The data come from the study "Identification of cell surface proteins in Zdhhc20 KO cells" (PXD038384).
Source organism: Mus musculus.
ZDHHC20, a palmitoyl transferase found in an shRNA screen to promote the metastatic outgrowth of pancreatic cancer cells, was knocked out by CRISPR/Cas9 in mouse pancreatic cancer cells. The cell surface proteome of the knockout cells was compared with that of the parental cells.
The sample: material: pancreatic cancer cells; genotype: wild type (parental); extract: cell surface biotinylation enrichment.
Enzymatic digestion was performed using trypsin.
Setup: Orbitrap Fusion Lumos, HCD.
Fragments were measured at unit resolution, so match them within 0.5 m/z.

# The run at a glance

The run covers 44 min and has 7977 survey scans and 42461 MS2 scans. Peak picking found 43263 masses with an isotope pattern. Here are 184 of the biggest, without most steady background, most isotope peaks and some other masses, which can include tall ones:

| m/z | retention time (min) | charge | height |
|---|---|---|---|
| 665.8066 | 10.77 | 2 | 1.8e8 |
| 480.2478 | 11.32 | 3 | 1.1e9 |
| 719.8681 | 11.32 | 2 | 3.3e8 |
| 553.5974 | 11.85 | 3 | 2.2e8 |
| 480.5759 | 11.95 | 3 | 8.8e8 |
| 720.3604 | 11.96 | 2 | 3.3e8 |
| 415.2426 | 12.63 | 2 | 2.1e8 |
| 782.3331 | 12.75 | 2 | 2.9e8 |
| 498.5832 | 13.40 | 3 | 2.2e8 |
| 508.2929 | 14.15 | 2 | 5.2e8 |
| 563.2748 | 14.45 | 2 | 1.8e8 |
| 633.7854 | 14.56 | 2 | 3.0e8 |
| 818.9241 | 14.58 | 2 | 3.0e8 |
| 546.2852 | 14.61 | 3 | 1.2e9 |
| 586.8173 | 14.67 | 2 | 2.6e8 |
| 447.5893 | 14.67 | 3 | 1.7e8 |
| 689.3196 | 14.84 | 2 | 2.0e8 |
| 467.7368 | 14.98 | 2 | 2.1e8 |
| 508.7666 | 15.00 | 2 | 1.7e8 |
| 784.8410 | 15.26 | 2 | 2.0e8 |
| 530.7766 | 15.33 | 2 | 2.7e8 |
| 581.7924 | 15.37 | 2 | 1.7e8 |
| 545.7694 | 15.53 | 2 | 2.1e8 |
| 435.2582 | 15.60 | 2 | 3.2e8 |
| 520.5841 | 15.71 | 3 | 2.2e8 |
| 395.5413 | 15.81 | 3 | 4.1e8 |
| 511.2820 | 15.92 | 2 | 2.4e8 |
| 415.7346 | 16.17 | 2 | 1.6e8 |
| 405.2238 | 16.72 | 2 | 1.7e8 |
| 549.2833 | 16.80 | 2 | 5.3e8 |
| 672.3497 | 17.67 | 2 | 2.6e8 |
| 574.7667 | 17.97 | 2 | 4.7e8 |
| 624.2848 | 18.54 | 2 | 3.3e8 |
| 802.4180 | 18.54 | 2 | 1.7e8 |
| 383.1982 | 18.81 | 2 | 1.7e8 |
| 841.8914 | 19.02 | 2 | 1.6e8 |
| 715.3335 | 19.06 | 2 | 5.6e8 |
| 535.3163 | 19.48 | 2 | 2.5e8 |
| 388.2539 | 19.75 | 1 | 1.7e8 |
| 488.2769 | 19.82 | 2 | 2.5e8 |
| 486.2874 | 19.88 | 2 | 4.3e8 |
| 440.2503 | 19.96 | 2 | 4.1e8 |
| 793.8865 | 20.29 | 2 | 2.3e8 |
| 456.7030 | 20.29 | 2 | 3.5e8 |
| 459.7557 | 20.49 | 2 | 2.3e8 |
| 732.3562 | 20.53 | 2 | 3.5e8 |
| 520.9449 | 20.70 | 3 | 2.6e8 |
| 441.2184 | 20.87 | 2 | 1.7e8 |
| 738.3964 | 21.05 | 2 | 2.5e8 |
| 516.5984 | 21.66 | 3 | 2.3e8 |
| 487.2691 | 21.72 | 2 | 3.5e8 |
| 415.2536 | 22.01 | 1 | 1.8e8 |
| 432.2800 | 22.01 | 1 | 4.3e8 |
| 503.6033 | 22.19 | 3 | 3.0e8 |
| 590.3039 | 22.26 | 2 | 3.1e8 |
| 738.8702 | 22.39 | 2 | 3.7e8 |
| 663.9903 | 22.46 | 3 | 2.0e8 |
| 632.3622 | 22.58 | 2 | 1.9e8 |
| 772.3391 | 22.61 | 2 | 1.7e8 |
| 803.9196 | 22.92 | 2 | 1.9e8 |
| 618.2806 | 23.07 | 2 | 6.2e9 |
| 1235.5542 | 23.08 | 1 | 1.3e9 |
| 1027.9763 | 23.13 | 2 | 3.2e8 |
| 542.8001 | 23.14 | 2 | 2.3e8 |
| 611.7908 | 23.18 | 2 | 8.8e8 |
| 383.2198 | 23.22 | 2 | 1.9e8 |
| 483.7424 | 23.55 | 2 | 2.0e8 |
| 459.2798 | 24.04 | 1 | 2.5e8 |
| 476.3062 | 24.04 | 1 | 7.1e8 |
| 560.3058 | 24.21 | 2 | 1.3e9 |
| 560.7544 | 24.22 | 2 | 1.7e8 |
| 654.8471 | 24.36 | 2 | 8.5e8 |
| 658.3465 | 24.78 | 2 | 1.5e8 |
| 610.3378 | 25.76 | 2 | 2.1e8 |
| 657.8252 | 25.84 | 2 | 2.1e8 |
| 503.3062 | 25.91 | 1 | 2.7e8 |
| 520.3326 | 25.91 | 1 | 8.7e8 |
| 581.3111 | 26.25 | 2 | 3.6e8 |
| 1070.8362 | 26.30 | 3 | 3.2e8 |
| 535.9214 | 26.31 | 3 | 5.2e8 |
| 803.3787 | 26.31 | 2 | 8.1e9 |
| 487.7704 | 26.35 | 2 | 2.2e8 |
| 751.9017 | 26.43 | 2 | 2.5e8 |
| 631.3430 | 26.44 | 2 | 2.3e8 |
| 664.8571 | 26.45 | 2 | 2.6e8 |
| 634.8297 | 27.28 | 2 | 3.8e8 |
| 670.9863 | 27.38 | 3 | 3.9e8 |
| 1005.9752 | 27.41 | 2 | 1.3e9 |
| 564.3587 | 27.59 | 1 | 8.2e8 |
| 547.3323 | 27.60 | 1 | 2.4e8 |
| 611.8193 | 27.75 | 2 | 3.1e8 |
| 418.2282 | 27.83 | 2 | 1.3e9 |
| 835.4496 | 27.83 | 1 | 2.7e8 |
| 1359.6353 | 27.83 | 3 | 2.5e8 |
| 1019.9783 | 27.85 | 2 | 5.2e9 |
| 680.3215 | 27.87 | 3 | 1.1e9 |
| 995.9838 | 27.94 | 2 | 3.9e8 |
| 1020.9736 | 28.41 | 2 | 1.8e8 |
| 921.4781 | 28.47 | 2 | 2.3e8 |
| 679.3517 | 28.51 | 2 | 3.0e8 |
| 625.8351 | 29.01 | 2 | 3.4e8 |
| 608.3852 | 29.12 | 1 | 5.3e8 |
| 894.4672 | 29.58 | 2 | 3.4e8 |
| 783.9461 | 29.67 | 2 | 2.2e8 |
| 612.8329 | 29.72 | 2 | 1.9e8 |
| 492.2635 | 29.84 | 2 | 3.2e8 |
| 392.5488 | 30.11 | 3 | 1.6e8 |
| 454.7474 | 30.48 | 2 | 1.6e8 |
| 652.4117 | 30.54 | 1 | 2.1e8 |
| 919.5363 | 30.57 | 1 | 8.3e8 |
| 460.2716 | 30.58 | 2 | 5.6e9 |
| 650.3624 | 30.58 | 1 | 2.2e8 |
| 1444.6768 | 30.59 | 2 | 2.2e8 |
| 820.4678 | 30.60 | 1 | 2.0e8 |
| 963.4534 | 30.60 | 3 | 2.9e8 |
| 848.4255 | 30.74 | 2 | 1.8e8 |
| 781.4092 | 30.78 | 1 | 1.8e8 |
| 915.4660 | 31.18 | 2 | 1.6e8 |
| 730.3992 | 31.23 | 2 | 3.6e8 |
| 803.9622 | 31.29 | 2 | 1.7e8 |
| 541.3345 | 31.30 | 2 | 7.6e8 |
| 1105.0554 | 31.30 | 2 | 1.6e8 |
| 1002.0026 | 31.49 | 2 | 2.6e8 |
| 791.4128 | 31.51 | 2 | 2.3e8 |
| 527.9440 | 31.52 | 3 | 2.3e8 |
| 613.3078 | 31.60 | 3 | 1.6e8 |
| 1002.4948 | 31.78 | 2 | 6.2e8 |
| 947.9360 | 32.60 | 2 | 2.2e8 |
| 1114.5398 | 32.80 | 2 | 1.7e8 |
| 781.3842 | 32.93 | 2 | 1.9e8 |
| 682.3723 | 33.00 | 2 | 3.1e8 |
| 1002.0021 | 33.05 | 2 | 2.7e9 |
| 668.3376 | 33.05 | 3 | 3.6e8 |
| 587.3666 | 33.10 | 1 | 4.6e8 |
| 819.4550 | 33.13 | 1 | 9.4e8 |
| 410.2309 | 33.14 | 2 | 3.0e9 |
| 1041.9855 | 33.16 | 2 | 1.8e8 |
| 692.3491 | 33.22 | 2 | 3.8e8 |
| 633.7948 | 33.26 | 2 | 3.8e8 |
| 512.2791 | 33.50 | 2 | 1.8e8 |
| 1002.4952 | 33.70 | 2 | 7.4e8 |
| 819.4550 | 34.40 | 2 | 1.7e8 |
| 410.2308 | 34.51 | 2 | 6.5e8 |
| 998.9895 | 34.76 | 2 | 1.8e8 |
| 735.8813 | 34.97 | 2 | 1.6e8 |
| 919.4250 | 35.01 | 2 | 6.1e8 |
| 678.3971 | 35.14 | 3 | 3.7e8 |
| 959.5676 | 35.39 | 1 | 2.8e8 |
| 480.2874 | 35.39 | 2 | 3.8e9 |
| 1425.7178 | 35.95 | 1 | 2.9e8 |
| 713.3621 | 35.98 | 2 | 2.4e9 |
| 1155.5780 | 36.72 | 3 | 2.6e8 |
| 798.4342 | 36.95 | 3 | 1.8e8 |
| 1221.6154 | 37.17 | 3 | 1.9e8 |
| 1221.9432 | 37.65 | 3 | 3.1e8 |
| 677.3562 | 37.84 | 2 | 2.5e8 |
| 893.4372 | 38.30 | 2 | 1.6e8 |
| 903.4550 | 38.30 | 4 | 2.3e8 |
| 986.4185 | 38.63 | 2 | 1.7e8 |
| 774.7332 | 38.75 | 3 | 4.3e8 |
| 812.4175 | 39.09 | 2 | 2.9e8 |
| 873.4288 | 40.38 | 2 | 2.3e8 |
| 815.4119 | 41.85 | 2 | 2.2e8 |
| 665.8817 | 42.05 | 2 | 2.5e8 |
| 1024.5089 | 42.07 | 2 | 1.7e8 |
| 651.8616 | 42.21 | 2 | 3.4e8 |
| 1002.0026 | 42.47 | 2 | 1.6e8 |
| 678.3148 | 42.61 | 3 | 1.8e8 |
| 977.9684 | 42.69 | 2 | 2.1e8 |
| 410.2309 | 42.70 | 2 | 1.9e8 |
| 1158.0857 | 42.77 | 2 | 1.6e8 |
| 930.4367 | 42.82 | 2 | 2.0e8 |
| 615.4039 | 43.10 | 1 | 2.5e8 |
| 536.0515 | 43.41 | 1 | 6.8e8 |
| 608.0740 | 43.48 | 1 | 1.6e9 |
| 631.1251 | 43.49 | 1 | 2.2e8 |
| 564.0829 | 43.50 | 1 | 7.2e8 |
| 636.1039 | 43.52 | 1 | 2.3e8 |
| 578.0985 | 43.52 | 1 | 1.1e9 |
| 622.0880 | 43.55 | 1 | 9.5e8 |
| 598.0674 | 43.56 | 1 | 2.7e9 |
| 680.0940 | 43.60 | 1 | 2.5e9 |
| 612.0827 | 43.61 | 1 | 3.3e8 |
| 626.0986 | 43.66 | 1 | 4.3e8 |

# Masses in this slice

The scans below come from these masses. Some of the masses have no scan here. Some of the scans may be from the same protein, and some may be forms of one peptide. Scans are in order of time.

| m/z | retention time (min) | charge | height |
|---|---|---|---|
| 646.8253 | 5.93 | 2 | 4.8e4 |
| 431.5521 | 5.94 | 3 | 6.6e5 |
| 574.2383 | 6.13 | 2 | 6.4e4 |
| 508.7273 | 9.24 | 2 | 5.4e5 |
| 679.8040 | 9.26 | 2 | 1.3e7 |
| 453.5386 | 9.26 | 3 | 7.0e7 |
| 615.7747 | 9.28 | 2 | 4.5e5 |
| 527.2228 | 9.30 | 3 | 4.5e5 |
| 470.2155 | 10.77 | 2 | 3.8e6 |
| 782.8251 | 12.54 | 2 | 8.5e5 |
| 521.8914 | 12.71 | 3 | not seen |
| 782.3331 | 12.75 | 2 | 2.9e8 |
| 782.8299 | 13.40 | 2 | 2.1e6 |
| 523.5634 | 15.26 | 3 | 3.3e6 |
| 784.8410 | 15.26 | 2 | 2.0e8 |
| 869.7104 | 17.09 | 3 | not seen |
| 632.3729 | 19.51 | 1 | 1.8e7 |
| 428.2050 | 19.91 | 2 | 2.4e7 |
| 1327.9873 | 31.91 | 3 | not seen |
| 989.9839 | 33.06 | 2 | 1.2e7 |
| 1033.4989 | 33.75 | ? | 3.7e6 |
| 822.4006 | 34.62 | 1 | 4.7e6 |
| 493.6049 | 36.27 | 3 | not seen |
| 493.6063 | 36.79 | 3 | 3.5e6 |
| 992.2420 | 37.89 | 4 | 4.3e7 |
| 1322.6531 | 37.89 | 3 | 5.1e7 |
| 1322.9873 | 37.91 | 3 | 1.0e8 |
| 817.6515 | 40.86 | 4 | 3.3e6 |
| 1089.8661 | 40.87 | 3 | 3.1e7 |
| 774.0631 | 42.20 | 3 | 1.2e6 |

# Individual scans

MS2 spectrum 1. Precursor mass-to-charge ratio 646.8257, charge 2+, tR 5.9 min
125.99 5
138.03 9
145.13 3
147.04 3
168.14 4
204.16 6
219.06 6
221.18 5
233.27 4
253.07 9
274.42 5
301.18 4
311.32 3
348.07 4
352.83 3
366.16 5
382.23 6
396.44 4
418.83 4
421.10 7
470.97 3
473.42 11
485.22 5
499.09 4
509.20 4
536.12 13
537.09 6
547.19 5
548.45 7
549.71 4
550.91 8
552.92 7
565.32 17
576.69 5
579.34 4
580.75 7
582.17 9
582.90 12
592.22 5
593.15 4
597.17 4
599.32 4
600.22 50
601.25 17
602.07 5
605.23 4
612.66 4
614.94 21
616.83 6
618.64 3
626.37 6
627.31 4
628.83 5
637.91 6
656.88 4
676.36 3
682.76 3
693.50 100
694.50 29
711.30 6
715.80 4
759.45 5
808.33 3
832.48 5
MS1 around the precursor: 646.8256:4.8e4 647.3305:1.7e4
Assignments:
- 147.04: y1 +K
- 693.50: y6
- 473.42: y8^2 +HD
- 219.06: b2 +M[Oxidation]A
- 348.07: b3 +E
- 485.22: b4 +H
- 600.22: b5 +D
- 579.34: y5-NH3
- 582.17: b5-H2O
- 601.25: b5+i
- 694.50: y6+i
Likeliest peptide: M[Oxidation]AEHDPPPVRK
P(correct): 95%

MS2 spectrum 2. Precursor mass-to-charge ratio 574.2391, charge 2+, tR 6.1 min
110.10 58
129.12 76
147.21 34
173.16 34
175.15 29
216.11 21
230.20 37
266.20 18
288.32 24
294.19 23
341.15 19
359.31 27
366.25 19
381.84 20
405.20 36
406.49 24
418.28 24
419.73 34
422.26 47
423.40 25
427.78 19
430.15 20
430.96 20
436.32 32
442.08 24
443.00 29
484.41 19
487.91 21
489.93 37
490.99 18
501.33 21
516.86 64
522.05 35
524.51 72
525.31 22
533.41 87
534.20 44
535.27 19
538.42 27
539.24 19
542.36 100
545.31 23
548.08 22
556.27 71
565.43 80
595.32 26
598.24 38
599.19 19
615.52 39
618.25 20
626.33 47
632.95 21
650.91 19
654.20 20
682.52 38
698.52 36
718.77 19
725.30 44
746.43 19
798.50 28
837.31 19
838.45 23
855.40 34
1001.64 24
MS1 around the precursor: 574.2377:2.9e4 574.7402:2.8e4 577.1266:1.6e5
Assignments:
- 147.21: y1 +K
- 294.19: y2 +M[Oxidation]
- 746.43: y6
- 430.96: y7^2 +N
- 516.86: y9^2 +GD
- 173.16: b2 +DG
- 626.33: b6
- 725.30: b7 +V
- 427.78: b8^2 +E
- 129.12: y1-H2O
- 837.31: b8-NH3
- 565.43: precursor-H2O^2
- 110.10: imm H
Likeliest peptide: DGDNSHVEM[Oxidation]K
P(correct): 99%

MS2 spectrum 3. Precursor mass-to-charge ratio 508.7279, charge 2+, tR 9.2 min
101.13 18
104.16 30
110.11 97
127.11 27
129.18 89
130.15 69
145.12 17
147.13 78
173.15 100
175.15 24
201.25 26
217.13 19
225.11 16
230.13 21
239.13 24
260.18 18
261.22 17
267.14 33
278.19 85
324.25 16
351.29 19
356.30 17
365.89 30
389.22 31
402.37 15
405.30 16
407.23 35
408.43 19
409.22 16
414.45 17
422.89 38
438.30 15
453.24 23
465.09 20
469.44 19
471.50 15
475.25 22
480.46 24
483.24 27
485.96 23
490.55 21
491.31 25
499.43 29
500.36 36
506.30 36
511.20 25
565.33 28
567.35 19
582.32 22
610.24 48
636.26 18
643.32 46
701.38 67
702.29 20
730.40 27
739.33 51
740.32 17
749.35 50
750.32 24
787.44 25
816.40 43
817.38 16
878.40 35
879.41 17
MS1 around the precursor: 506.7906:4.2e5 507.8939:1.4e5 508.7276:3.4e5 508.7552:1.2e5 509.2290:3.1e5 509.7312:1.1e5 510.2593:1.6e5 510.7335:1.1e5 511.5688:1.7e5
Assignments:
- 147.13: y1 +K
- 278.19: y2 +M
- 407.23: y3 +E
- 506.30: y4 +V
- 643.32: y5 +H
- 730.40: y6 +S
- 365.89: y6^2
- 422.89: y7^2 +N
- 480.46: y8^2 +D
- 173.15: b2 +GD
- 511.20: b5 +NSH
- 610.24: b6 +V
- 739.33: b7 +E
- 129.18: y1-H2O
- 260.18: y2-H2O
- 145.12: a2
- 483.24: a5
- 582.32: a6
- 104.16: imm M
- 110.11: imm H
- 740.32: b7+i
Likeliest peptide: GDNSHVEMK
P(correct): 99%

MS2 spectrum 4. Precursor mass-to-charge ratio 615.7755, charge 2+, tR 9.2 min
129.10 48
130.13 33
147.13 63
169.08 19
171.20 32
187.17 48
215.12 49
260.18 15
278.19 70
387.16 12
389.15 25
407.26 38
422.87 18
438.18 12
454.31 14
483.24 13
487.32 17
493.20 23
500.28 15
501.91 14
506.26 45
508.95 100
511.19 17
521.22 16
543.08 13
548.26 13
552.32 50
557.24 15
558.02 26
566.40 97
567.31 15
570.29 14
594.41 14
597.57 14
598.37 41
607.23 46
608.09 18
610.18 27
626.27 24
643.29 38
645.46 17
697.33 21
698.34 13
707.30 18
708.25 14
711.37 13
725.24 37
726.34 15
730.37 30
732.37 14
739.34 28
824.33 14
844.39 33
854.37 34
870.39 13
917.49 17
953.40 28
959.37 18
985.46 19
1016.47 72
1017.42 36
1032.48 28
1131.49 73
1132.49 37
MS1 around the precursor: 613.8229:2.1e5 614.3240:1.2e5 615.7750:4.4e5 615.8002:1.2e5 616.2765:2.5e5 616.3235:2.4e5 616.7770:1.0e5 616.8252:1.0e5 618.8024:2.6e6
Against scan 3, this peptide measures about 214.10 Da heavier. Recurring here: that scan's y1, y2, y3, y4, y5, y6 and y7^2. Moved by the same mass: that scan's b2 to 387.16 (b4 here), b5 to 725.24 (b7 here), b6 to 824.33 (b8 here), b7 to 953.40 (b9 here).
Assignments:
- 147.13: y1 +K
- 278.19: y2 +M
- 407.26: y3 +E
- 506.26: y4 +V
- 643.29: y5 +H
- 730.37: y6 +S
- 844.39: y7 +N
- 422.87: y7^2
- 959.37: y8 +D
- 1016.47: y9 +G
- 508.95: y9^2
- 1131.49: y10 +D
- 566.40: y10^2
- 215.12: b2 +VD
- 387.16: b4 +GD
- 725.24: b7 +NSH
- 824.33: b8 +V
- 953.40: b9 +E
- 129.10: y1-H2O
- 260.18: y2-H2O
- 389.15: y3-H2O
- 626.27: y5-NH3
- 483.24: b5-H2O
- 570.29: b6-H2O
- 707.30: b7-H2O
- 187.17: a2
- 697.33: a7
- 726.34: b7+i
- 1017.42: y9+i
- 1132.49: y10+i
Likeliest peptide: VDGDNSHVEMK
P(correct): 99%

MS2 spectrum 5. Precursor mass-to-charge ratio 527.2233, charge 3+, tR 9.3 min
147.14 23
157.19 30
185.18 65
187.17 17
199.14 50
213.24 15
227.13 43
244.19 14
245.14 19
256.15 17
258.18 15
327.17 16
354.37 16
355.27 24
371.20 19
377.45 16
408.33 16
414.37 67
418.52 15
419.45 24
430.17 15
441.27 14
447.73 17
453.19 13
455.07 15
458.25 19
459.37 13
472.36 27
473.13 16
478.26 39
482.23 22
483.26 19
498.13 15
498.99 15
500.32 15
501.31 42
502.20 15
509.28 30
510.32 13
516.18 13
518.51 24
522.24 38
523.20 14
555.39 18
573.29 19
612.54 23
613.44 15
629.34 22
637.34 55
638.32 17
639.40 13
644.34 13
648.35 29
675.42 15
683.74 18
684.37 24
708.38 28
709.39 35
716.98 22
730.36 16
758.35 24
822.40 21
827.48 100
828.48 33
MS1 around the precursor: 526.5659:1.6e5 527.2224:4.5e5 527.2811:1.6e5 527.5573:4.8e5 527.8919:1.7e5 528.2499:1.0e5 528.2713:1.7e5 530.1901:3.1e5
Assignments:
- 147.14: y1 +K
- 408.33: y3 +NM[Oxidation]
- 522.24: y4 +N
- 637.34: y5 +D
- 708.38: y6 +A
- 822.40: y7 +N
- 185.18: b2 +LA
- 256.15: b3 +A
- 371.20: b4 +D
- 500.32: b5 +E
- 629.34: b6 +E
- 758.35: b7 +E
- 472.36: b9^2 +NA
- 482.23: b5-H2O
- 157.19: a2
- 523.20: y4+i
- 638.32: y5+i
Likeliest peptide: LAADEEENADNNM[Oxidation]K
P(correct): 99%

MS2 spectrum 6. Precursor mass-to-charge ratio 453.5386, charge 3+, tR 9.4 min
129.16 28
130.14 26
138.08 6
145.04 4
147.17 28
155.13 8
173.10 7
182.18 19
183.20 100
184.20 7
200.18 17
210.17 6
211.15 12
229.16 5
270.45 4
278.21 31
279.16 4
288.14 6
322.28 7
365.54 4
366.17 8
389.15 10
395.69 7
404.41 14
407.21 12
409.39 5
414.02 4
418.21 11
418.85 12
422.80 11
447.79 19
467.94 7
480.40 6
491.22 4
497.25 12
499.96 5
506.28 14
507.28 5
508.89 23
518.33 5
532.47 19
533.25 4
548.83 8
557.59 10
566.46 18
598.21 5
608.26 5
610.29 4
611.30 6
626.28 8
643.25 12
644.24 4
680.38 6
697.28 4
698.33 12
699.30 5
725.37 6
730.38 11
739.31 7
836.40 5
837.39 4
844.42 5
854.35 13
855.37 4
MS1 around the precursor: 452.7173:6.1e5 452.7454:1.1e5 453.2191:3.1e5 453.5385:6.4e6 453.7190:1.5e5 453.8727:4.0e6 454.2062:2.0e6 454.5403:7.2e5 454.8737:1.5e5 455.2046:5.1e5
Relative to scan 4, this peptide measures about 128.06 Da heavier. The two peak together, so the shorter may have broken off the longer in the ion source. The peaks in common include scan 4's y3, y4, y5, y6, y7, y7^2, y9^2 and y10^2.
Assignments:
- 147.17: y1 +K
- 278.21: y2 +M
- 407.21: y3 +E
- 506.28: y4 +V
- 643.25: y5 +H
- 730.38: y6 +S
- 844.42: y7 +N
- 422.80: y7^2
- 480.40: y8^2 +D
- 508.89: y9^2 +G
- 566.46: y10^2 +D
- 129.16: y1-H2O
- 389.15: y3-H2O
- 626.28: y5-NH3
- 210.17: b2-H2O
- 211.15: b2-NH3
- 497.25: b5-H2O
- 611.30: b6-H2O
- 698.33: b7-H2O
- 418.21: b8-H2O^2
- 532.47: b10-H2O^2
- 200.18: a2
- 447.79: precursor-H2O^3
- 507.28: y4+i
- 644.24: y5+i
Likeliest peptide: QVDGDNSHVEMK
P(correct): 99%

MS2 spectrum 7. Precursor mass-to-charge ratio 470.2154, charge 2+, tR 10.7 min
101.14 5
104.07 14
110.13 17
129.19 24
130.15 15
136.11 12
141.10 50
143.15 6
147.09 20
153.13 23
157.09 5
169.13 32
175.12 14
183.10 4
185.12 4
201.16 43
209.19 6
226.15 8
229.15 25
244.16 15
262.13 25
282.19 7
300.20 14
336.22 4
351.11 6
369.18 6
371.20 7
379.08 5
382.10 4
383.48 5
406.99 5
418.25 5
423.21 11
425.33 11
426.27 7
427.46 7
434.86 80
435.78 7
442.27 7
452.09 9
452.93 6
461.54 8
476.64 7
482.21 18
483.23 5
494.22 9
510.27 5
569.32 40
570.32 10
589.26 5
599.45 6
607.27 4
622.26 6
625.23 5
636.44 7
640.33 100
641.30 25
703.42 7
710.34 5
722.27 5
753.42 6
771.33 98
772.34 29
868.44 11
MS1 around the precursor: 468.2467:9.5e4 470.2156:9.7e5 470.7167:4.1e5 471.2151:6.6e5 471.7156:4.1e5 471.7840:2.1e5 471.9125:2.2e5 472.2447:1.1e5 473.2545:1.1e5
Assignments:
- 147.09: y1 +K
- 262.13: y2 +D
- 425.33: y3 +Y
- 482.21: y4 +G
- 569.32: y5 +S
- 640.33: y6 +A
- 771.33: y7 +M
- 868.44: y8 +P
- 434.86: y8^2
- 169.13: b2 +AP
- 300.20: b3 +M
- 371.20: b4 +A
- 129.19: y1-H2O
- 244.16: y2-H2O
- 622.26: y6-H2O
- 753.42: y7-H2O
- 282.19: b3-H2O
- 141.10: a2
- 461.54: precursor-H2O^2
- 104.07: imm M
- 136.11: imm Y
- 483.23: y4+i
- 570.32: y5+i
- 641.30: y6+i
- 772.34: y7+i
Likeliest peptide: APMASGYDK
P(correct): 99%

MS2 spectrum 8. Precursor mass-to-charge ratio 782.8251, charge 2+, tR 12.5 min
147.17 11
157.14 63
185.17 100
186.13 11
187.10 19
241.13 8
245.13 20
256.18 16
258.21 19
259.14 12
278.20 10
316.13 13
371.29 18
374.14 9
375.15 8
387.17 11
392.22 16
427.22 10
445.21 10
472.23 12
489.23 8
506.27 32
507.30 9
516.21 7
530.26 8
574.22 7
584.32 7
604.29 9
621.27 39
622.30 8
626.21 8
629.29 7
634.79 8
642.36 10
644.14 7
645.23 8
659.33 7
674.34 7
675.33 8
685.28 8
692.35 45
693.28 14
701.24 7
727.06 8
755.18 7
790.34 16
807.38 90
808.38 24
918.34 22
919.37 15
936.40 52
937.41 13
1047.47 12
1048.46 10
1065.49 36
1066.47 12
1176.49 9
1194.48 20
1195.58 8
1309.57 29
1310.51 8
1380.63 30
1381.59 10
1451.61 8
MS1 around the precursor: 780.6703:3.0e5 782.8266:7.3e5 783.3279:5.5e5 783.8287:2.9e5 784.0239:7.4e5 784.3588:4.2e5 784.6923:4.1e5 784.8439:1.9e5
Relative to scan 5, this peptide measures about 15.01 Da lighter. Shared peaks include that scan's b2, b3, b4, b6 and y1. Shifted by that mass: scan 5's y7 to 807.38.
Assignments:
- 147.17: y1 +K
- 278.20: y2 +M
- 392.22: y3 +N
- 506.27: y4 +N
- 621.27: y5 +D
- 692.35: y6 +A
- 807.38: y7 +N[Deamidated]
- 936.40: y8 +E
- 1065.49: y9 +E
- 1194.48: y10 +E
- 1309.57: y11 +D
- 1380.63: y12 +A
- 1451.61: y13 +A
- 185.17: b2 +LA
- 256.18: b3 +A
- 371.29: b4 +D
- 629.29: b6 +EE
- 374.14: y3-H2O
- 489.23: y4-NH3
- 604.29: y5-NH3
- 674.34: y6-H2O
- 675.33: y6-NH3
- 790.34: y7-NH3
- 918.34: y8-H2O
- 1047.47: y9-H2O
- 1176.49: y10-H2O
- 157.14: a2
- 472.23: a5
- 507.30: y4+i
- 622.30: y5+i
- 693.28: y6+i
- 808.38: y7+i
- 937.41: y8+i
- 1066.47: y9+i
- 1195.58: y10+i
- 1310.51: y11+i
- 1381.59: y12+i
Likeliest peptide: LAADEEEN[Deamidated]ADNNMK
P(correct): 60%
Competing matches: LAADEEENADN[Deamidated]NMK [30%]

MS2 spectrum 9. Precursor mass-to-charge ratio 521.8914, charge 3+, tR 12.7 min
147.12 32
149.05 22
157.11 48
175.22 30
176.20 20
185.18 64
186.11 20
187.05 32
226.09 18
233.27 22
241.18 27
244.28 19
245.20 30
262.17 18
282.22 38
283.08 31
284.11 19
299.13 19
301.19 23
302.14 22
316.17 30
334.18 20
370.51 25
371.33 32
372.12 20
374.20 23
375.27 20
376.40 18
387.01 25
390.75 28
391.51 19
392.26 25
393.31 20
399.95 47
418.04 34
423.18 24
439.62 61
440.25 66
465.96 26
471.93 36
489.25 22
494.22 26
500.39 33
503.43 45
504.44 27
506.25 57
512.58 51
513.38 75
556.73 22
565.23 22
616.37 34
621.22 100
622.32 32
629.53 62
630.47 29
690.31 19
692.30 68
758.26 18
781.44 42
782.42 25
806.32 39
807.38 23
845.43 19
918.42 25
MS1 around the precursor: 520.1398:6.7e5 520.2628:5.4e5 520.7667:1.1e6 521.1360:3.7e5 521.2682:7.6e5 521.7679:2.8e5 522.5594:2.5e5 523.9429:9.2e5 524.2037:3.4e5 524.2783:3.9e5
Against scan 5, this peptide measures about 16.00 Da lighter. Shared peaks include scan 5's b2, b5, b7 and y1. Moved by the same mass: scan 5's y3 to 392.26, y4 to 506.25, y5 to 621.22, y6 to 692.30, y7 to 806.32.
Assignments:
- 147.12: y1 +K
- 392.26: y3 +NM
- 506.25: y4 +N
- 621.22: y5 +D
- 692.30: y6 +A
- 806.32: y7 +N
- 690.31: y12^2
- 185.18: b2 +LA
- 500.39: b5 +ADE
- 758.26: b7 +EE
- 374.20: y3-H2O
- 489.25: y4-NH3
- 918.42: y8-NH3
- 157.11: a2
- 622.32: y5+i
- 807.38: y7+i
Likeliest peptide: LAADEEENADNNMK
P(correct): 99%

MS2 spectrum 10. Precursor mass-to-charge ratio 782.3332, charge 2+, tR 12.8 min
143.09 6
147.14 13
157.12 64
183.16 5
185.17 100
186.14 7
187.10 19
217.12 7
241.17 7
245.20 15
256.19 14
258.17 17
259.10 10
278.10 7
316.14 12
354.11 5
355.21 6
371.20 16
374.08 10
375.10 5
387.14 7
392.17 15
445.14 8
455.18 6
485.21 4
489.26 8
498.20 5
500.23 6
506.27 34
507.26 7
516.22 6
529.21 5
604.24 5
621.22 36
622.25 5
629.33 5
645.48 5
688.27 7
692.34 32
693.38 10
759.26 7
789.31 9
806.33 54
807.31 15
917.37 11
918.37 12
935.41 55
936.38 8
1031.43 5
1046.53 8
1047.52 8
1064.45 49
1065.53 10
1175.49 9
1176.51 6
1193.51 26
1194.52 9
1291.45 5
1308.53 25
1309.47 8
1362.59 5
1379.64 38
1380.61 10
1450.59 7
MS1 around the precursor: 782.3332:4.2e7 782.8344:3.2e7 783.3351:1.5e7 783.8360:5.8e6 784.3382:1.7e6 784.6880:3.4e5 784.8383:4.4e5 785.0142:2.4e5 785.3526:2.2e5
The same neutral mass as scan 9, in a different charge state and at about the same time. Shared peaks include scan 9's b2, b5, y1, y3, y4, y5, y6 and y7.
Assignments:
- 147.14: y1 +K
- 278.10: y2 +M
- 392.17: y3 +N
- 506.27: y4 +N
- 621.22: y5 +D
- 692.34: y6 +A
- 806.33: y7 +N
- 935.41: y8 +E
- 1064.45: y9 +E
- 1193.51: y10 +E
- 1308.53: y11 +D
- 1379.64: y12 +A
- 1450.59: y13 +A
- 185.17: b2 +LA
- 256.19: b3 +A
- 371.20: b4 +D
- 500.23: b5 +E
- 629.33: b6 +E
- 489.26: y4-NH3
- 604.24: y5-NH3
- 789.31: y7-NH3
- 917.37: y8-H2O
- 918.37: y8-NH3
- 1046.53: y9-H2O
- 1047.52: y9-NH3
- 1175.49: y10-H2O
- 1291.45: y11-NH3
- 1362.59: y12-NH3
- 157.12: a2
- 507.26: y4+i
- 622.25: y5+i
- 693.38: y6+i
- 807.31: y7+i
- 936.38: y8+i
- 1065.53: y9+i
- 1194.52: y10+i
- 1309.47: y11+i
- 1380.61: y12+i
Likeliest peptide: LAADEEENADNNMK
P(correct): 99%

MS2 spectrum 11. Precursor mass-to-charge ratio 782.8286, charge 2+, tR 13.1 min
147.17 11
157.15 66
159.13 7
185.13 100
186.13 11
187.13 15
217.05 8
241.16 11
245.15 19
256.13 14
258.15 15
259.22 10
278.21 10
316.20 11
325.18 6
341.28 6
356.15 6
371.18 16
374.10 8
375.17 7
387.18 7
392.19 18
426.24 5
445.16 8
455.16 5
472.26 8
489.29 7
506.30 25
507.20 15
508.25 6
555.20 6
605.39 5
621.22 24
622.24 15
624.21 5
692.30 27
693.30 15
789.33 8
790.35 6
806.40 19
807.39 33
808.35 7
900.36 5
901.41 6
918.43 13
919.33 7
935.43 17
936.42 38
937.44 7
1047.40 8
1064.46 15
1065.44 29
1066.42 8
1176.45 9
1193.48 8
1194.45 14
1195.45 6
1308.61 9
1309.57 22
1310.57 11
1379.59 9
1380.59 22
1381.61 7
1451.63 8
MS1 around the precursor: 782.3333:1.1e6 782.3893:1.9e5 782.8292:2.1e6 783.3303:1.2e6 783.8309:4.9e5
Relative to scan 9, this peptide measures about 0.99 Da heavier. Shared peaks include that scan's b2, y1 and y3.
Assignments:
- 147.17: y1 +K
- 278.21: y2 +M
- 392.19: y3 +N
- 507.20: y4 +N[Deamidated]
- 622.24: y5 +D
- 693.30: y6 +A
- 807.39: y7 +N
- 936.42: y8 +E
- 1065.44: y9 +E
- 1194.45: y10 +E
- 1309.57: y11 +D
- 1380.59: y12 +A
- 1451.63: y13 +A
- 185.13: b2 +LA
- 256.13: b3 +A
- 371.18: b4 +D
- 374.10: y3-H2O
- 489.29: y4-H2O
- 789.33: y7-H2O
- 918.43: y8-H2O
- 1047.40: y9-H2O
- 1176.45: y10-H2O
- 157.15: a2
- 472.26: a5
- 508.25: y4+i
- 808.35: y7+i
- 937.44: y8+i
- 1066.42: y9+i
- 1195.45: y10+i
- 1310.57: y11+i
- 1381.61: y12+i
Likeliest peptide: LAADEEENADN[Deamidated]NMK
P(correct): 85%
Competing matches: LAADEEEN[Deamidated]ADNNMK [10%]

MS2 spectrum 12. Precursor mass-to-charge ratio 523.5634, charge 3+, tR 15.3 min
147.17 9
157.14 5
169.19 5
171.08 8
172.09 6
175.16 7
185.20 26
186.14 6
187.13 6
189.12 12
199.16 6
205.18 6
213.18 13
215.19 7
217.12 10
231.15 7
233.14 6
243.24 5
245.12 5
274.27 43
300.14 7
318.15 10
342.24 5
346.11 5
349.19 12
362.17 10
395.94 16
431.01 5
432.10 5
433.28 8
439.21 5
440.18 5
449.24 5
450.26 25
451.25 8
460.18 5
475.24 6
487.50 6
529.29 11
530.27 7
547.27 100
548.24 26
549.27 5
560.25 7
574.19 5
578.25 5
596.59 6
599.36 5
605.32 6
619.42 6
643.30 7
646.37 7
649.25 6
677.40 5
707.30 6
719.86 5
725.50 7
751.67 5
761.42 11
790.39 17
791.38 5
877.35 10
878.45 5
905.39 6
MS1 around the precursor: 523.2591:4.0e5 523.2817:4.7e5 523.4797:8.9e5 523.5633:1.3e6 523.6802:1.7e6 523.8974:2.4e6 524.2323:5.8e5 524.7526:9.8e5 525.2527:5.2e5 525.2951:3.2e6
Assignments:
- 175.16: y1 +R
- 349.19: y3 +SS
- 450.26: y4 +T
- 547.27: y5 +P
- 274.27: y5^2
- 646.37: y6 +V
- 761.42: y7 +D
- 217.12: b2 +SE
- 318.15: b3 +T
- 449.24: b4 +M
- 578.25: b5 +E
- 157.14: y1-H2O
- 245.12: y2-NH3
- 529.29: y5-H2O
- 300.14: b3-H2O
- 790.39: b7-H2O
- 395.94: b7-H2O^2
- 189.12: a2
- 451.25: y4+i
- 548.24: y5+i
- 791.38: b7-H2O+i
Likeliest peptide: SETMETEDVPTSSR
P(correct): 99%

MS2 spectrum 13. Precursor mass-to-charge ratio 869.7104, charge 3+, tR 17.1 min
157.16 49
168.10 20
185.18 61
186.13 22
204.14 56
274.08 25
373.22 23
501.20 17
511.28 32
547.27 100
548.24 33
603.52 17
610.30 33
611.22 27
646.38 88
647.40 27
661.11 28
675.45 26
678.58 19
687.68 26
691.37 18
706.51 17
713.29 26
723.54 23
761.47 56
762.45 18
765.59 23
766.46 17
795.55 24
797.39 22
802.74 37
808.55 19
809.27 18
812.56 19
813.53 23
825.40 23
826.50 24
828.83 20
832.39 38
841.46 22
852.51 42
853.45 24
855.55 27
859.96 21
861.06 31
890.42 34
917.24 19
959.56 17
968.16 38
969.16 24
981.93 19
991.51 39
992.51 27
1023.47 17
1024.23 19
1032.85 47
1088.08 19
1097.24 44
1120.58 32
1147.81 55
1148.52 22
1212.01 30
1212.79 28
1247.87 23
Compared with scan 12, this peptide measures about 1038.44 Da heavier. Recurring here: that scan's y5, y6 and y7.
Assignments:
- 547.27: y5
- 646.38: y6 +V
- 761.47: y7 +D
- 890.42: y8 +E
- 991.51: y9 +T
- 1120.58: y10 +E
- 968.16: y17^2
- 1032.85: y18^2 +E
- 1097.24: y19^2 +E
- 1147.81: y20^2 +T
- 765.59: y20^3
- 1212.01: y21^2 +E
- 1247.87: y22^2 +A
- 832.39: y22^3
- 185.18: b2 +LA
- 809.27: b14^2
- 1023.47: y18-H2O^2
- 1088.08: y19-H2O^2
- 157.16: a2 or y1-H2O
- 548.24: y5+i
- 647.40: y6+i
- 762.45: y7+i
- 992.51: y9+i
Likeliest peptide: LAETEETDKSETMETEDVPTSSR with a sodium ion in place of a proton (+21.982 Da); the site is not settled
P(correct): 90%

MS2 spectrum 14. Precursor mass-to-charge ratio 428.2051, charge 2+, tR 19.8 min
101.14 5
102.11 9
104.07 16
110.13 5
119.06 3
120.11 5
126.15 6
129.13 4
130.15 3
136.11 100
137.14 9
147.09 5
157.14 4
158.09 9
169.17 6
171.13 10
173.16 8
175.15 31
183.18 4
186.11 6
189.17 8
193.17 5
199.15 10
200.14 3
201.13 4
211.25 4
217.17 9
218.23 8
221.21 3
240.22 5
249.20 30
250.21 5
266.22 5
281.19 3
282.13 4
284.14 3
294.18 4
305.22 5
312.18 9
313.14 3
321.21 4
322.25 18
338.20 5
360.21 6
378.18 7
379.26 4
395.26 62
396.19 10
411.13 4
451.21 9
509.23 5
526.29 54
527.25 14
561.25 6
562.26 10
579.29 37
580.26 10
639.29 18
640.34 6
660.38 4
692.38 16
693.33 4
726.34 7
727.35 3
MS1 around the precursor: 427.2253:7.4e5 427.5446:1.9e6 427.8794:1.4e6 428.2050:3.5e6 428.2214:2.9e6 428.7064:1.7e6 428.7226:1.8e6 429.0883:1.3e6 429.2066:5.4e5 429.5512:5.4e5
Assignments:
- 175.15: y1 +R
- 338.20: y2 +Y
- 395.26: y3 +G
- 526.29: y4 +M
- 639.29: y5 +L
- 726.34: y6 +S
- 217.17: b2 +ES
- 157.14: y1-H2O
- 158.09: y1-NH3
- 321.21: y2-NH3
- 378.18: y3-NH3
- 509.23: y4-NH3
- 199.15: b2-H2O
- 312.18: b3-H2O
- 102.11: a1
- 189.17: a2
- 104.07: imm M
- 136.11: imm Y
- 396.19: y3+i
- 527.25: y4+i
- 640.34: y5+i
- 727.35: y6+i
Likeliest peptide: ESLMGYR
P(correct): 99%

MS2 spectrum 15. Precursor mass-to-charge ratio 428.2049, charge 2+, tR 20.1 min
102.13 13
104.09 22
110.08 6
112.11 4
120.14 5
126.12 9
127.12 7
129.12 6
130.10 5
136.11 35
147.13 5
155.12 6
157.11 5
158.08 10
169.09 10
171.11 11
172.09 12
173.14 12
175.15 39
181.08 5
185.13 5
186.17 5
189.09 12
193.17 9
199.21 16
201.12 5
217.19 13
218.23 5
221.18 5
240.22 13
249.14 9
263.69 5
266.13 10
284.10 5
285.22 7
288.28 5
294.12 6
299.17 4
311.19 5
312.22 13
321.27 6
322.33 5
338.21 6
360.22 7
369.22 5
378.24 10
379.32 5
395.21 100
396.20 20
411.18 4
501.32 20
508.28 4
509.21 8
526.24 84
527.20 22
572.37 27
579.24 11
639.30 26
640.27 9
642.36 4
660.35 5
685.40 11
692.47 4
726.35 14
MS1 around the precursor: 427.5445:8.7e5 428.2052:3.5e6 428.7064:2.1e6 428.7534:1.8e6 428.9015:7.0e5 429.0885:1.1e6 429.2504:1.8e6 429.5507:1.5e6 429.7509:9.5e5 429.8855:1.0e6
Same precursor as scan 14 and at about the same time. Shared peaks include scan 14's b2, y1, y2, y3, y4, y5 and y6.
Assignments:
- 175.15: y1 +R
- 338.21: y2 +Y
- 395.21: y3 +G
- 526.24: y4 +M
- 263.69: y4^2
- 639.30: y5 +L
- 726.35: y6 +S
- 217.19: b2 +ES
- 157.11: y1-H2O
- 158.08: y1-NH3
- 378.24: y3-NH3
- 508.28: y4-H2O
- 509.21: y4-NH3
- 312.22: b3-H2O
- 102.13: a1
- 189.09: a2
- 104.09: imm M
- 136.11: imm Y
- 396.20: y3+i
- 527.20: y4+i
- 640.27: y5+i
Likeliest peptide: ESLMGYR
P(correct): 99%

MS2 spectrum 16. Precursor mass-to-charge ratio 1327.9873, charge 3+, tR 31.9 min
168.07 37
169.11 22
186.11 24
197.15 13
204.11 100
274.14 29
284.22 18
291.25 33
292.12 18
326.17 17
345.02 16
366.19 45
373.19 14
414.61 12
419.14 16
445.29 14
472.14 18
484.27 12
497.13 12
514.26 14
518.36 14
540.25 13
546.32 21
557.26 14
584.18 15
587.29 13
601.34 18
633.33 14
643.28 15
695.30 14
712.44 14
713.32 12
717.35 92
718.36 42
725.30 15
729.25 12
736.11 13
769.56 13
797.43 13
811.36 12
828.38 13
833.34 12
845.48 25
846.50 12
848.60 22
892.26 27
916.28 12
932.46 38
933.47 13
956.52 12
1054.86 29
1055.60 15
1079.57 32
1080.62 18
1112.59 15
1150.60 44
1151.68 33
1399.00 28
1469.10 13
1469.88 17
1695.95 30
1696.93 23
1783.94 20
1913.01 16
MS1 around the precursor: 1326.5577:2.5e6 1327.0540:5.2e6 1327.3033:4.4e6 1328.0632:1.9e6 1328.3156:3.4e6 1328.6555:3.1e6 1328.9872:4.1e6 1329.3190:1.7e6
Assignments:
- 204.11: y2 +GK
- 291.25: y3 +S
- 717.35: y7
- 845.48: y8 +K
- 932.46: y9 +S
- 1079.57: y10 +F
- 540.25: y10^2
- 1150.60: y11 +A
- 1469.88: y14 +GYV
- 1695.95: y16 +PE
- 848.60: y16^2
- 956.52: y18^2 +ES
- 1054.86: y20^2 +PV
- 345.02: b4
- 587.29: b6 +QN
- 833.34: b8 +M[Oxidation]V
- 186.11: y2-H2O
- 274.14: y3-NH3
- 373.19: y4-NH3
- 828.38: y8-NH3
- 718.36: y7+i
- 846.50: y8+i
- 933.47: y9+i
- 1080.62: y10+i
- 1151.68: y11+i
- 1696.93: y16+i
Likeliest peptide: SSIGQNM[Oxidation]VTIVQSNGNLDPVESPEGYVAFSKPTEVSGK
P(correct): 90%

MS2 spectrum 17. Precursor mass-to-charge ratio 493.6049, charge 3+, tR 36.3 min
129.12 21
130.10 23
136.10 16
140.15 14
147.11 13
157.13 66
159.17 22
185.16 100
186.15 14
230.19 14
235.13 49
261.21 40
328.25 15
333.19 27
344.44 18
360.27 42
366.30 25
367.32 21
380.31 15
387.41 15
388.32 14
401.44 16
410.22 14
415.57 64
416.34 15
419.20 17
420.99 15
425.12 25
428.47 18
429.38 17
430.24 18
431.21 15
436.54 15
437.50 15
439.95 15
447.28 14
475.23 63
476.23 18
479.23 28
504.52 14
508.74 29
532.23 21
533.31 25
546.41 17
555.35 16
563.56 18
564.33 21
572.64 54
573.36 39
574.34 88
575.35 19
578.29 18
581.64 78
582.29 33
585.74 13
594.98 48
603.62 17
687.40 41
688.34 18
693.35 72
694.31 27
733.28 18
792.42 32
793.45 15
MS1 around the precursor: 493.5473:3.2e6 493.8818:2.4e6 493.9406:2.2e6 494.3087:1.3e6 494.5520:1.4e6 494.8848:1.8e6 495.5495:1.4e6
Assignments:
- 147.11: y1 +K
- 261.21: y3 +GG
- 360.27: y4 +V
- 475.23: y5 +D
- 574.34: y6 +V
- 687.40: y7 +L
- 344.44: y7^2
- 235.13: b2 +PH
- 479.23: b4 +ML
- 578.29: b5 +V
- 693.35: b6 +D
- 792.42: b7 +V
- 129.12: y1-H2O
- 130.10: y1-NH3
- 476.23: y5+i
- 575.35: y6+i
- 688.34: y7+i
- 694.31: b6+i
- 793.45: b7+i
Likeliest peptide: PHMLVDVLVDVGGK
P(correct): 99%

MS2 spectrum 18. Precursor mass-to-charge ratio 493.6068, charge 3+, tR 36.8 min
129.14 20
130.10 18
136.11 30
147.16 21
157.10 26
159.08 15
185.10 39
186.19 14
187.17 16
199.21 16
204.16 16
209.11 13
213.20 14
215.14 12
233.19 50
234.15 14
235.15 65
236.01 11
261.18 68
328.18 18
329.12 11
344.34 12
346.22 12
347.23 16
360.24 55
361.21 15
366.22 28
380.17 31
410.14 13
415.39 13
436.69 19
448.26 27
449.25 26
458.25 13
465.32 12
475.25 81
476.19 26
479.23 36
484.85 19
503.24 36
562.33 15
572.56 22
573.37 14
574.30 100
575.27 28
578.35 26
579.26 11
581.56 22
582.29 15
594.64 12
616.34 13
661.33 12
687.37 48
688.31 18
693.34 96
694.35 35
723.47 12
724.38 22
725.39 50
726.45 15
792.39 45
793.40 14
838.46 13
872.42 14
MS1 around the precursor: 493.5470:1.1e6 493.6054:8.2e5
Same precursor as scan 17. The peaks in common include scan 17's b7, y1, y3, y4, y5, y6, y7 and y7^2.
Assignments:
- 147.16: y1 +K
- 204.16: y2 +G
- 261.18: y3 +G
- 360.24: y4 +V
- 475.25: y5 +D
- 574.30: y6 +V
- 687.37: y7 +L
- 344.34: y7^2
- 235.15: b2 +PH
- 366.22: b3 +M
- 479.23: b4 +L
- 578.35: b5 +V
- 693.34: b6 +D
- 347.23: b6^2
- 792.39: b7 +V
- 503.24: b9^2 +LV
- 129.14: y1-H2O
- 458.25: y5-NH3
- 361.21: y4+i
- 476.19: y5+i
- 575.27: y6+i
- 579.26: b5+i
- 688.31: y7+i
- 694.35: b6+i
- 793.40: b7+i
Likeliest peptide: PHMLVDVLVDVGGK
P(correct): 99%

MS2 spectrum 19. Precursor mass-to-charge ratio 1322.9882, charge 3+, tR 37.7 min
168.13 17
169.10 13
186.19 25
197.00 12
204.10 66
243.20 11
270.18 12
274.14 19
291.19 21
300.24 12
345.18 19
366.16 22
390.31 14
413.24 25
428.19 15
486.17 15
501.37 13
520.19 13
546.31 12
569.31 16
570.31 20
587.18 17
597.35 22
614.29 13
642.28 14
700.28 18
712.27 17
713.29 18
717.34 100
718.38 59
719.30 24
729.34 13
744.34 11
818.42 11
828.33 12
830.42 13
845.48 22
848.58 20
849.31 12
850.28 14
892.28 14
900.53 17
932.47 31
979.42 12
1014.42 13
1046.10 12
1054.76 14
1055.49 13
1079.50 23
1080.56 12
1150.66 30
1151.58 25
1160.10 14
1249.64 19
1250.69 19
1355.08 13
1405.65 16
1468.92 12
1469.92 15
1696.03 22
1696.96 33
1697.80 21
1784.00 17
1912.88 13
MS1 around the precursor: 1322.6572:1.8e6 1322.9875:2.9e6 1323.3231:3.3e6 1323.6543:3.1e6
Assignments:
- 204.10: y2 +GK
- 291.19: y3 +S
- 390.31: y4 +V
- 717.34: y7 +PTE
- 845.48: y8 +K
- 932.47: y9 +S
- 1079.50: y10 +F
- 1150.66: y11 +A
- 1249.64: y12 +V
- 1469.92: y14 +GY
- 848.58: y16^2 +PE
- 1054.76: y20^2
- 1355.08: y26^2
- 979.42: y28^3 +VQ
- 345.18: b4
- 587.18: b6 +QN
- 186.19: y2-H2O
- 274.14: y3-NH3
- 501.37: y5-H2O
- 270.18: b3-H2O
- 569.31: b6-H2O
- 570.31: b6-NH3
- 1014.42: b10-NH3
- 700.28: b7-H2O or y7-NH3
- 1080.56: y10+i
- 1151.58: y11+i
Likeliest peptide: SSIGQNMVTIVQSNGNLDPVESPEGYVAFSKPTEVSGK as its M+1 isotope
P(correct): 50%
Competing matches: SSIGQNMVTIVQSN[Deamidated]GNLDPVESPEGYVAFSKPTEVSGK [25%]; SSIGQNMVTIVQSNGN[Deamidated]LDPVESPEGYVAFSKPTEVSGK [5%]

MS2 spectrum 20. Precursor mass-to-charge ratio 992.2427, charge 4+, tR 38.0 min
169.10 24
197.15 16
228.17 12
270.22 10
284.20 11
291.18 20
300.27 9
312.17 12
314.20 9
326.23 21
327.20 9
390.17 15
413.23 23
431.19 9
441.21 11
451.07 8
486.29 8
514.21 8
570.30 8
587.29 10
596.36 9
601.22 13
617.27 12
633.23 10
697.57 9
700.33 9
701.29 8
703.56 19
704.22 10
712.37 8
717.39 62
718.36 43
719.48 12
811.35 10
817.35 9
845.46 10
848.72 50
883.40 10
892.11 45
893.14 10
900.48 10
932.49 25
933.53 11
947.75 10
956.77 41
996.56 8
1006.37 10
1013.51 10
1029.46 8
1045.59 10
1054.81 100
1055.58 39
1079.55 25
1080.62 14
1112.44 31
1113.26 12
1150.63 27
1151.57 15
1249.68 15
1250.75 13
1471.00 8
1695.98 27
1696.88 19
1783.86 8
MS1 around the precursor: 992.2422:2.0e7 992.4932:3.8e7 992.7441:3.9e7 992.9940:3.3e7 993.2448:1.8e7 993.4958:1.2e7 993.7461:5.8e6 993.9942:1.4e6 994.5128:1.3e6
Relative to scan 16, this peptide measures about 16.00 Da lighter. Shared peaks include scan 16's y8, y9, y10, y11, y16, y16^2, y18^2 and y20^2. Moved by the same mass: scan 16's b8 to 817.35.
Assignments:
- 291.18: y3 +SGK
- 390.17: y4 +V
- 717.39: y7 +PTE
- 845.46: y8 +K
- 932.49: y9 +S
- 1079.55: y10 +F
- 1150.63: y11 +A
- 1249.68: y12 +V
- 1695.98: y16
- 848.72: y16^2
- 892.11: y17^2 +S
- 956.77: y18^2 +E
- 1006.37: y19^2 +V
- 1054.81: y20^2 +P
- 703.56: y20^3
- 1112.44: y21^2 +D
- 587.29: b6
- 817.35: b8 +MV
- 1045.59: y20-H2O^2
- 270.22: b3-H2O
- 570.30: b6-NH3
- 900.48: b9-H2O
- 1013.51: b10-H2O
- 700.33: b7-H2O or y7-NH3
- 933.53: y9+i
- 1080.62: y10+i
- 1151.57: y11+i
- 1250.75: y12+i
- 1696.88: y16+i
Likeliest peptide: SSIGQNMVTIVQSNGNLDPVESPEGYVAFSKPTEVSGK
P(correct): 90%

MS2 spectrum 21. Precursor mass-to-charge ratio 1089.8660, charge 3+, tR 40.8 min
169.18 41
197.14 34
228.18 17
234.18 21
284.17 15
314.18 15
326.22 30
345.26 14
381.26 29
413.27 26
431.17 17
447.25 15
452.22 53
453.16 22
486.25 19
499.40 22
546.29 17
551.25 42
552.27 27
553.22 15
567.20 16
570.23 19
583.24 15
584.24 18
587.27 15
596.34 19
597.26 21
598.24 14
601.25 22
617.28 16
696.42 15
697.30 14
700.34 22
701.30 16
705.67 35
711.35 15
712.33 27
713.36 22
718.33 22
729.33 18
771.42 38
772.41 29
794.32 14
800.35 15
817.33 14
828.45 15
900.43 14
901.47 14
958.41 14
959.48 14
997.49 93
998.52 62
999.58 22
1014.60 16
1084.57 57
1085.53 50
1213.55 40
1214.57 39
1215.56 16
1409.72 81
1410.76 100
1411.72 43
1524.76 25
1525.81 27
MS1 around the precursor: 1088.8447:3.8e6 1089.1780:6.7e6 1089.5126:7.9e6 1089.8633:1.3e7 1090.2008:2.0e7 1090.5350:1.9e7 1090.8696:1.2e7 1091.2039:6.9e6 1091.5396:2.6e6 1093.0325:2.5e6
Compared with scan 20, this peptide measures about 698.37 Da lighter. Recurring here: scan 20's b6 and b8. Moved by the same mass: that scan's y9 to 234.18 (y2 here), y10 to 381.26 (y3 here), y11 to 452.22 (y4 here), y12 to 551.25 (y5 here), y16 to 997.49 (y9 here).
Assignments:
- 234.18: y2 +SK
- 381.26: y3 +F
- 452.22: y4 +A
- 551.25: y5 +V
- 771.42: y7 +GY
- 900.43: y8 +E
- 997.49: y9 +P
- 499.40: y9^2
- 1084.57: y10 +S
- 1213.55: y11 +E
- 1409.72: y13 +PV
- 705.67: y13^2
- 1524.76: y14 +D
- 345.26: b4
- 587.27: b6 +QN
- 718.33: b7 +M
- 817.33: b8 +V
- 696.42: y6-H2O
- 570.23: b6-NH3
- 700.34: b7-H2O
- 800.35: b8-NH3
- 901.47: b9-NH3
- 1014.60: b10-NH3
- 998.52: y9+i
- 1085.53: y10+i
- 1214.57: y11+i
- 1525.81: y14+i
Likeliest peptide: SSIGQNMVTIVQSNGNLDPVESPEGYVAFSK
P(correct): 99%

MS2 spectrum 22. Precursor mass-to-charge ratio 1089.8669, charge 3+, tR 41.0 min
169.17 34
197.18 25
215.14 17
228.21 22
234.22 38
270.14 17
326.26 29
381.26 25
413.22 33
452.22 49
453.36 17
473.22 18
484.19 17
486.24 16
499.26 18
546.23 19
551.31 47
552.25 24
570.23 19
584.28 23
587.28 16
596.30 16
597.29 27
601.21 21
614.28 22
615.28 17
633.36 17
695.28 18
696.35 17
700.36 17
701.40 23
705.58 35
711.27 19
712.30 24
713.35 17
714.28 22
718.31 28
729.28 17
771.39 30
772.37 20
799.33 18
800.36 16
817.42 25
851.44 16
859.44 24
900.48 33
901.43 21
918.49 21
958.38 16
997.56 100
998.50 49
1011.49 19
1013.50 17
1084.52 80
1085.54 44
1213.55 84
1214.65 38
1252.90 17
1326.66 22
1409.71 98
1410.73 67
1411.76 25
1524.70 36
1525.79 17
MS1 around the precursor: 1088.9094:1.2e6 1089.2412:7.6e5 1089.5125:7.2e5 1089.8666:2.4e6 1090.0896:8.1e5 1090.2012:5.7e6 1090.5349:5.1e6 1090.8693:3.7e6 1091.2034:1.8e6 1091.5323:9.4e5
The same precursor as scan 21 and at about the same time. The peaks in common include that scan's y8, y9, y9^2, y10, y11, y13, y13^2 and y14.
Assignments:
- 234.22: y2 +SK
- 381.26: y3 +F
- 452.22: y4 +A
- 551.31: y5 +V
- 714.28: y6 +Y
- 771.39: y7 +G
- 900.48: y8 +E
- 997.56: y9 +P
- 499.26: y9^2
- 1084.52: y10 +S
- 1213.55: y11 +E
- 1409.71: y13 +PV
- 705.58: y13^2
- 1524.70: y14 +D
- 473.22: b5
- 587.28: b6 +N
- 718.31: b7 +M
- 817.42: b8 +V
- 918.49: b9 +T
- 270.14: b3-H2O
- 570.23: b6-NH3
- 700.36: b7-H2O
- 799.33: b8-H2O
- 1013.50: b10-H2O
- 453.36: y4+i
- 998.50: y9+i
- 1085.54: y10+i
- 1214.65: y11+i
- 1410.73: y13+i
- 1525.79: y14+i
Likeliest peptide: SSIGQNMVTIVQSNGNLDPVESPEGYVAFSK
P(correct): 99%

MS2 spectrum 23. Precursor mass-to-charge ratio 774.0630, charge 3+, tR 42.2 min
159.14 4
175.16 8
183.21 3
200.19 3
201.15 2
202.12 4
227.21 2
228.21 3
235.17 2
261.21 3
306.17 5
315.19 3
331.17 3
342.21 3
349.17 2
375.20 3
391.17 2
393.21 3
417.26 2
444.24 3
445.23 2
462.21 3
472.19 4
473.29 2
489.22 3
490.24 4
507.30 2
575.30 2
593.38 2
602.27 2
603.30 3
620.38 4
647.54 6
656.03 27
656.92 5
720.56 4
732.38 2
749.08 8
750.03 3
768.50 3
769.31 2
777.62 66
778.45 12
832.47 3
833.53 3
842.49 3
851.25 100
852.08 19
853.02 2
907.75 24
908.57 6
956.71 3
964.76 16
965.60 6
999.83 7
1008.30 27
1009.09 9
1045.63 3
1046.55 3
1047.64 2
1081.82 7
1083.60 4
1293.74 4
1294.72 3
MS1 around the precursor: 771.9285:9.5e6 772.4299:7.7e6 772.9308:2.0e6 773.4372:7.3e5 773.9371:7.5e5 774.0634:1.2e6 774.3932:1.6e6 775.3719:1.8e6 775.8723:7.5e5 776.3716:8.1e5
Assignments:
- 175.16: y1 +R
- 593.38: y5
- 656.03: y11^2
- 720.56: y12^2 +E
- 749.08: y13^2 +G
- 777.62: y14^2 +G
- 851.25: y15^2 +F
- 907.75: y16^2 +L
- 964.76: y17^2 +N
- 1008.30: y18^2 +S
- 1081.82: y19^2 +F
- 159.14: b2 +SA
- 306.17: b3 +F
- 393.21: b4 +S
- 507.30: b5 +N
- 620.38: b6 +L
- 228.21: y2-H2O
- 342.21: y3-NH3
- 832.47: y7-H2O
- 833.53: y7-NH3
- 1083.60: y9-NH3
- 1293.74: y11-NH3
- 489.22: b5-H2O
- 490.24: b5-NH3
- 603.30: b6-NH3
- 1294.72: y11-NH3+i
Likeliest peptide: SAFSNLFGGEPLSYTRFSLAR
P(correct): 99%

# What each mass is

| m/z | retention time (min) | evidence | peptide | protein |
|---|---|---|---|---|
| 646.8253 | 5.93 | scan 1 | M[Oxidation]AEHDPPPVRK | Ifngr1 |
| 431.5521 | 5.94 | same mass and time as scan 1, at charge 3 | M[Oxidation]AEHDPPPVRK | Ifngr1 |
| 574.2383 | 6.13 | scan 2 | DGDNSHVEM[Oxidation]K | Tfrc |
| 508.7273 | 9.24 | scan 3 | GDNSHVEMK | Tfrc |
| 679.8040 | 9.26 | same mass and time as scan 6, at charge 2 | QVDGDNSHVEMK | Tfrc |
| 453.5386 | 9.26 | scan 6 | QVDGDNSHVEMK | Tfrc |
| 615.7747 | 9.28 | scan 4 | VDGDNSHVEMK | Tfrc |
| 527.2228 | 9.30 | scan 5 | LAADEEENADNNM[Oxidation]K | Tfrc |
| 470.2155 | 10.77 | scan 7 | APMASGYDK | Ifngr1 |
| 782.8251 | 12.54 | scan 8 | LAADEEEN[Deamidated]ADNNMK (site uncertain) | Tfrc |
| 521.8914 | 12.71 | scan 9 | LAADEEENADNNMK | Tfrc |
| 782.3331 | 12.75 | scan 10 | LAADEEENADNNMK | Tfrc |
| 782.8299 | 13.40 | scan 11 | LAADEEENADN[Deamidated]NMK (site uncertain) | Tfrc |
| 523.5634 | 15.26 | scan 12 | SETMETEDVPTSSR | Tfrc |
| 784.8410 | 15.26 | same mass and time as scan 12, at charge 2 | SETMETEDVPTSSR | Tfrc |
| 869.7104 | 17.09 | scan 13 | LAETEETDKSETMETEDVPTSSR and a sodium ion in place of a proton (+21.982 Da), position not fixed by the fragments | Tfrc |
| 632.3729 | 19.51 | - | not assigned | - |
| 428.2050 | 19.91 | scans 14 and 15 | ESLMGYR | Ifngr1 |
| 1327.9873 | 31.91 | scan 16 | SSIGQNM[Oxidation]VTIVQSNGNLDPVESPEGYVAFSKPTEVSGK | Tfrc |
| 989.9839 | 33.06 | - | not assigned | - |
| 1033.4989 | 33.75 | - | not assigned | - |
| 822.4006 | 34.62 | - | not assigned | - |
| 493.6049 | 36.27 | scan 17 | PHMLVDVLVDVGGK | Ifngr1 |
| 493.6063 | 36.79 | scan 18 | PHMLVDVLVDVGGK | Ifngr1 |
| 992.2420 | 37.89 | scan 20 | SSIGQNMVTIVQSNGNLDPVESPEGYVAFSKPTEVSGK | Tfrc |
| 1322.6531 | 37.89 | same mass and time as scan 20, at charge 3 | SSIGQNMVTIVQSNGNLDPVESPEGYVAFSKPTEVSGK | Tfrc |
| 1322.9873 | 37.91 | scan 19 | SSIGQNMVTIVQSNGNLDPVESPEGYVAFSKPTEVSGK as its M+1 isotope (modification uncertain) | Tfrc |
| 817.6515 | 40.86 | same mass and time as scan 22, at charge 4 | SSIGQNMVTIVQSNGNLDPVESPEGYVAFSK | Tfrc |
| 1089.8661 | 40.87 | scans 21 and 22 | SSIGQNMVTIVQSNGNLDPVESPEGYVAFSK | Tfrc |
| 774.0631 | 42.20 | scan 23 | SAFSNLFGGEPLSYTRFSLAR | Tfrc |

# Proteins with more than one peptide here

- Scans 1, 7, 14, 15, 17 and 18: 4 peptides of Interferon gamma receptor 1 (Ifngr1, P15261). These scans cover residues 428-468 of its 477 residues.
- Scans 2, 3, 4, 5, 6, 8, 9, 10, 11, 12, 13, 16, 19, 20, 21, 22 and 23: 10 peptides of Transferrin receptor protein 1 (Tfrc, Q62351). These scans cover residues 7-53, 101-123 and 196-233 of its 763 residues.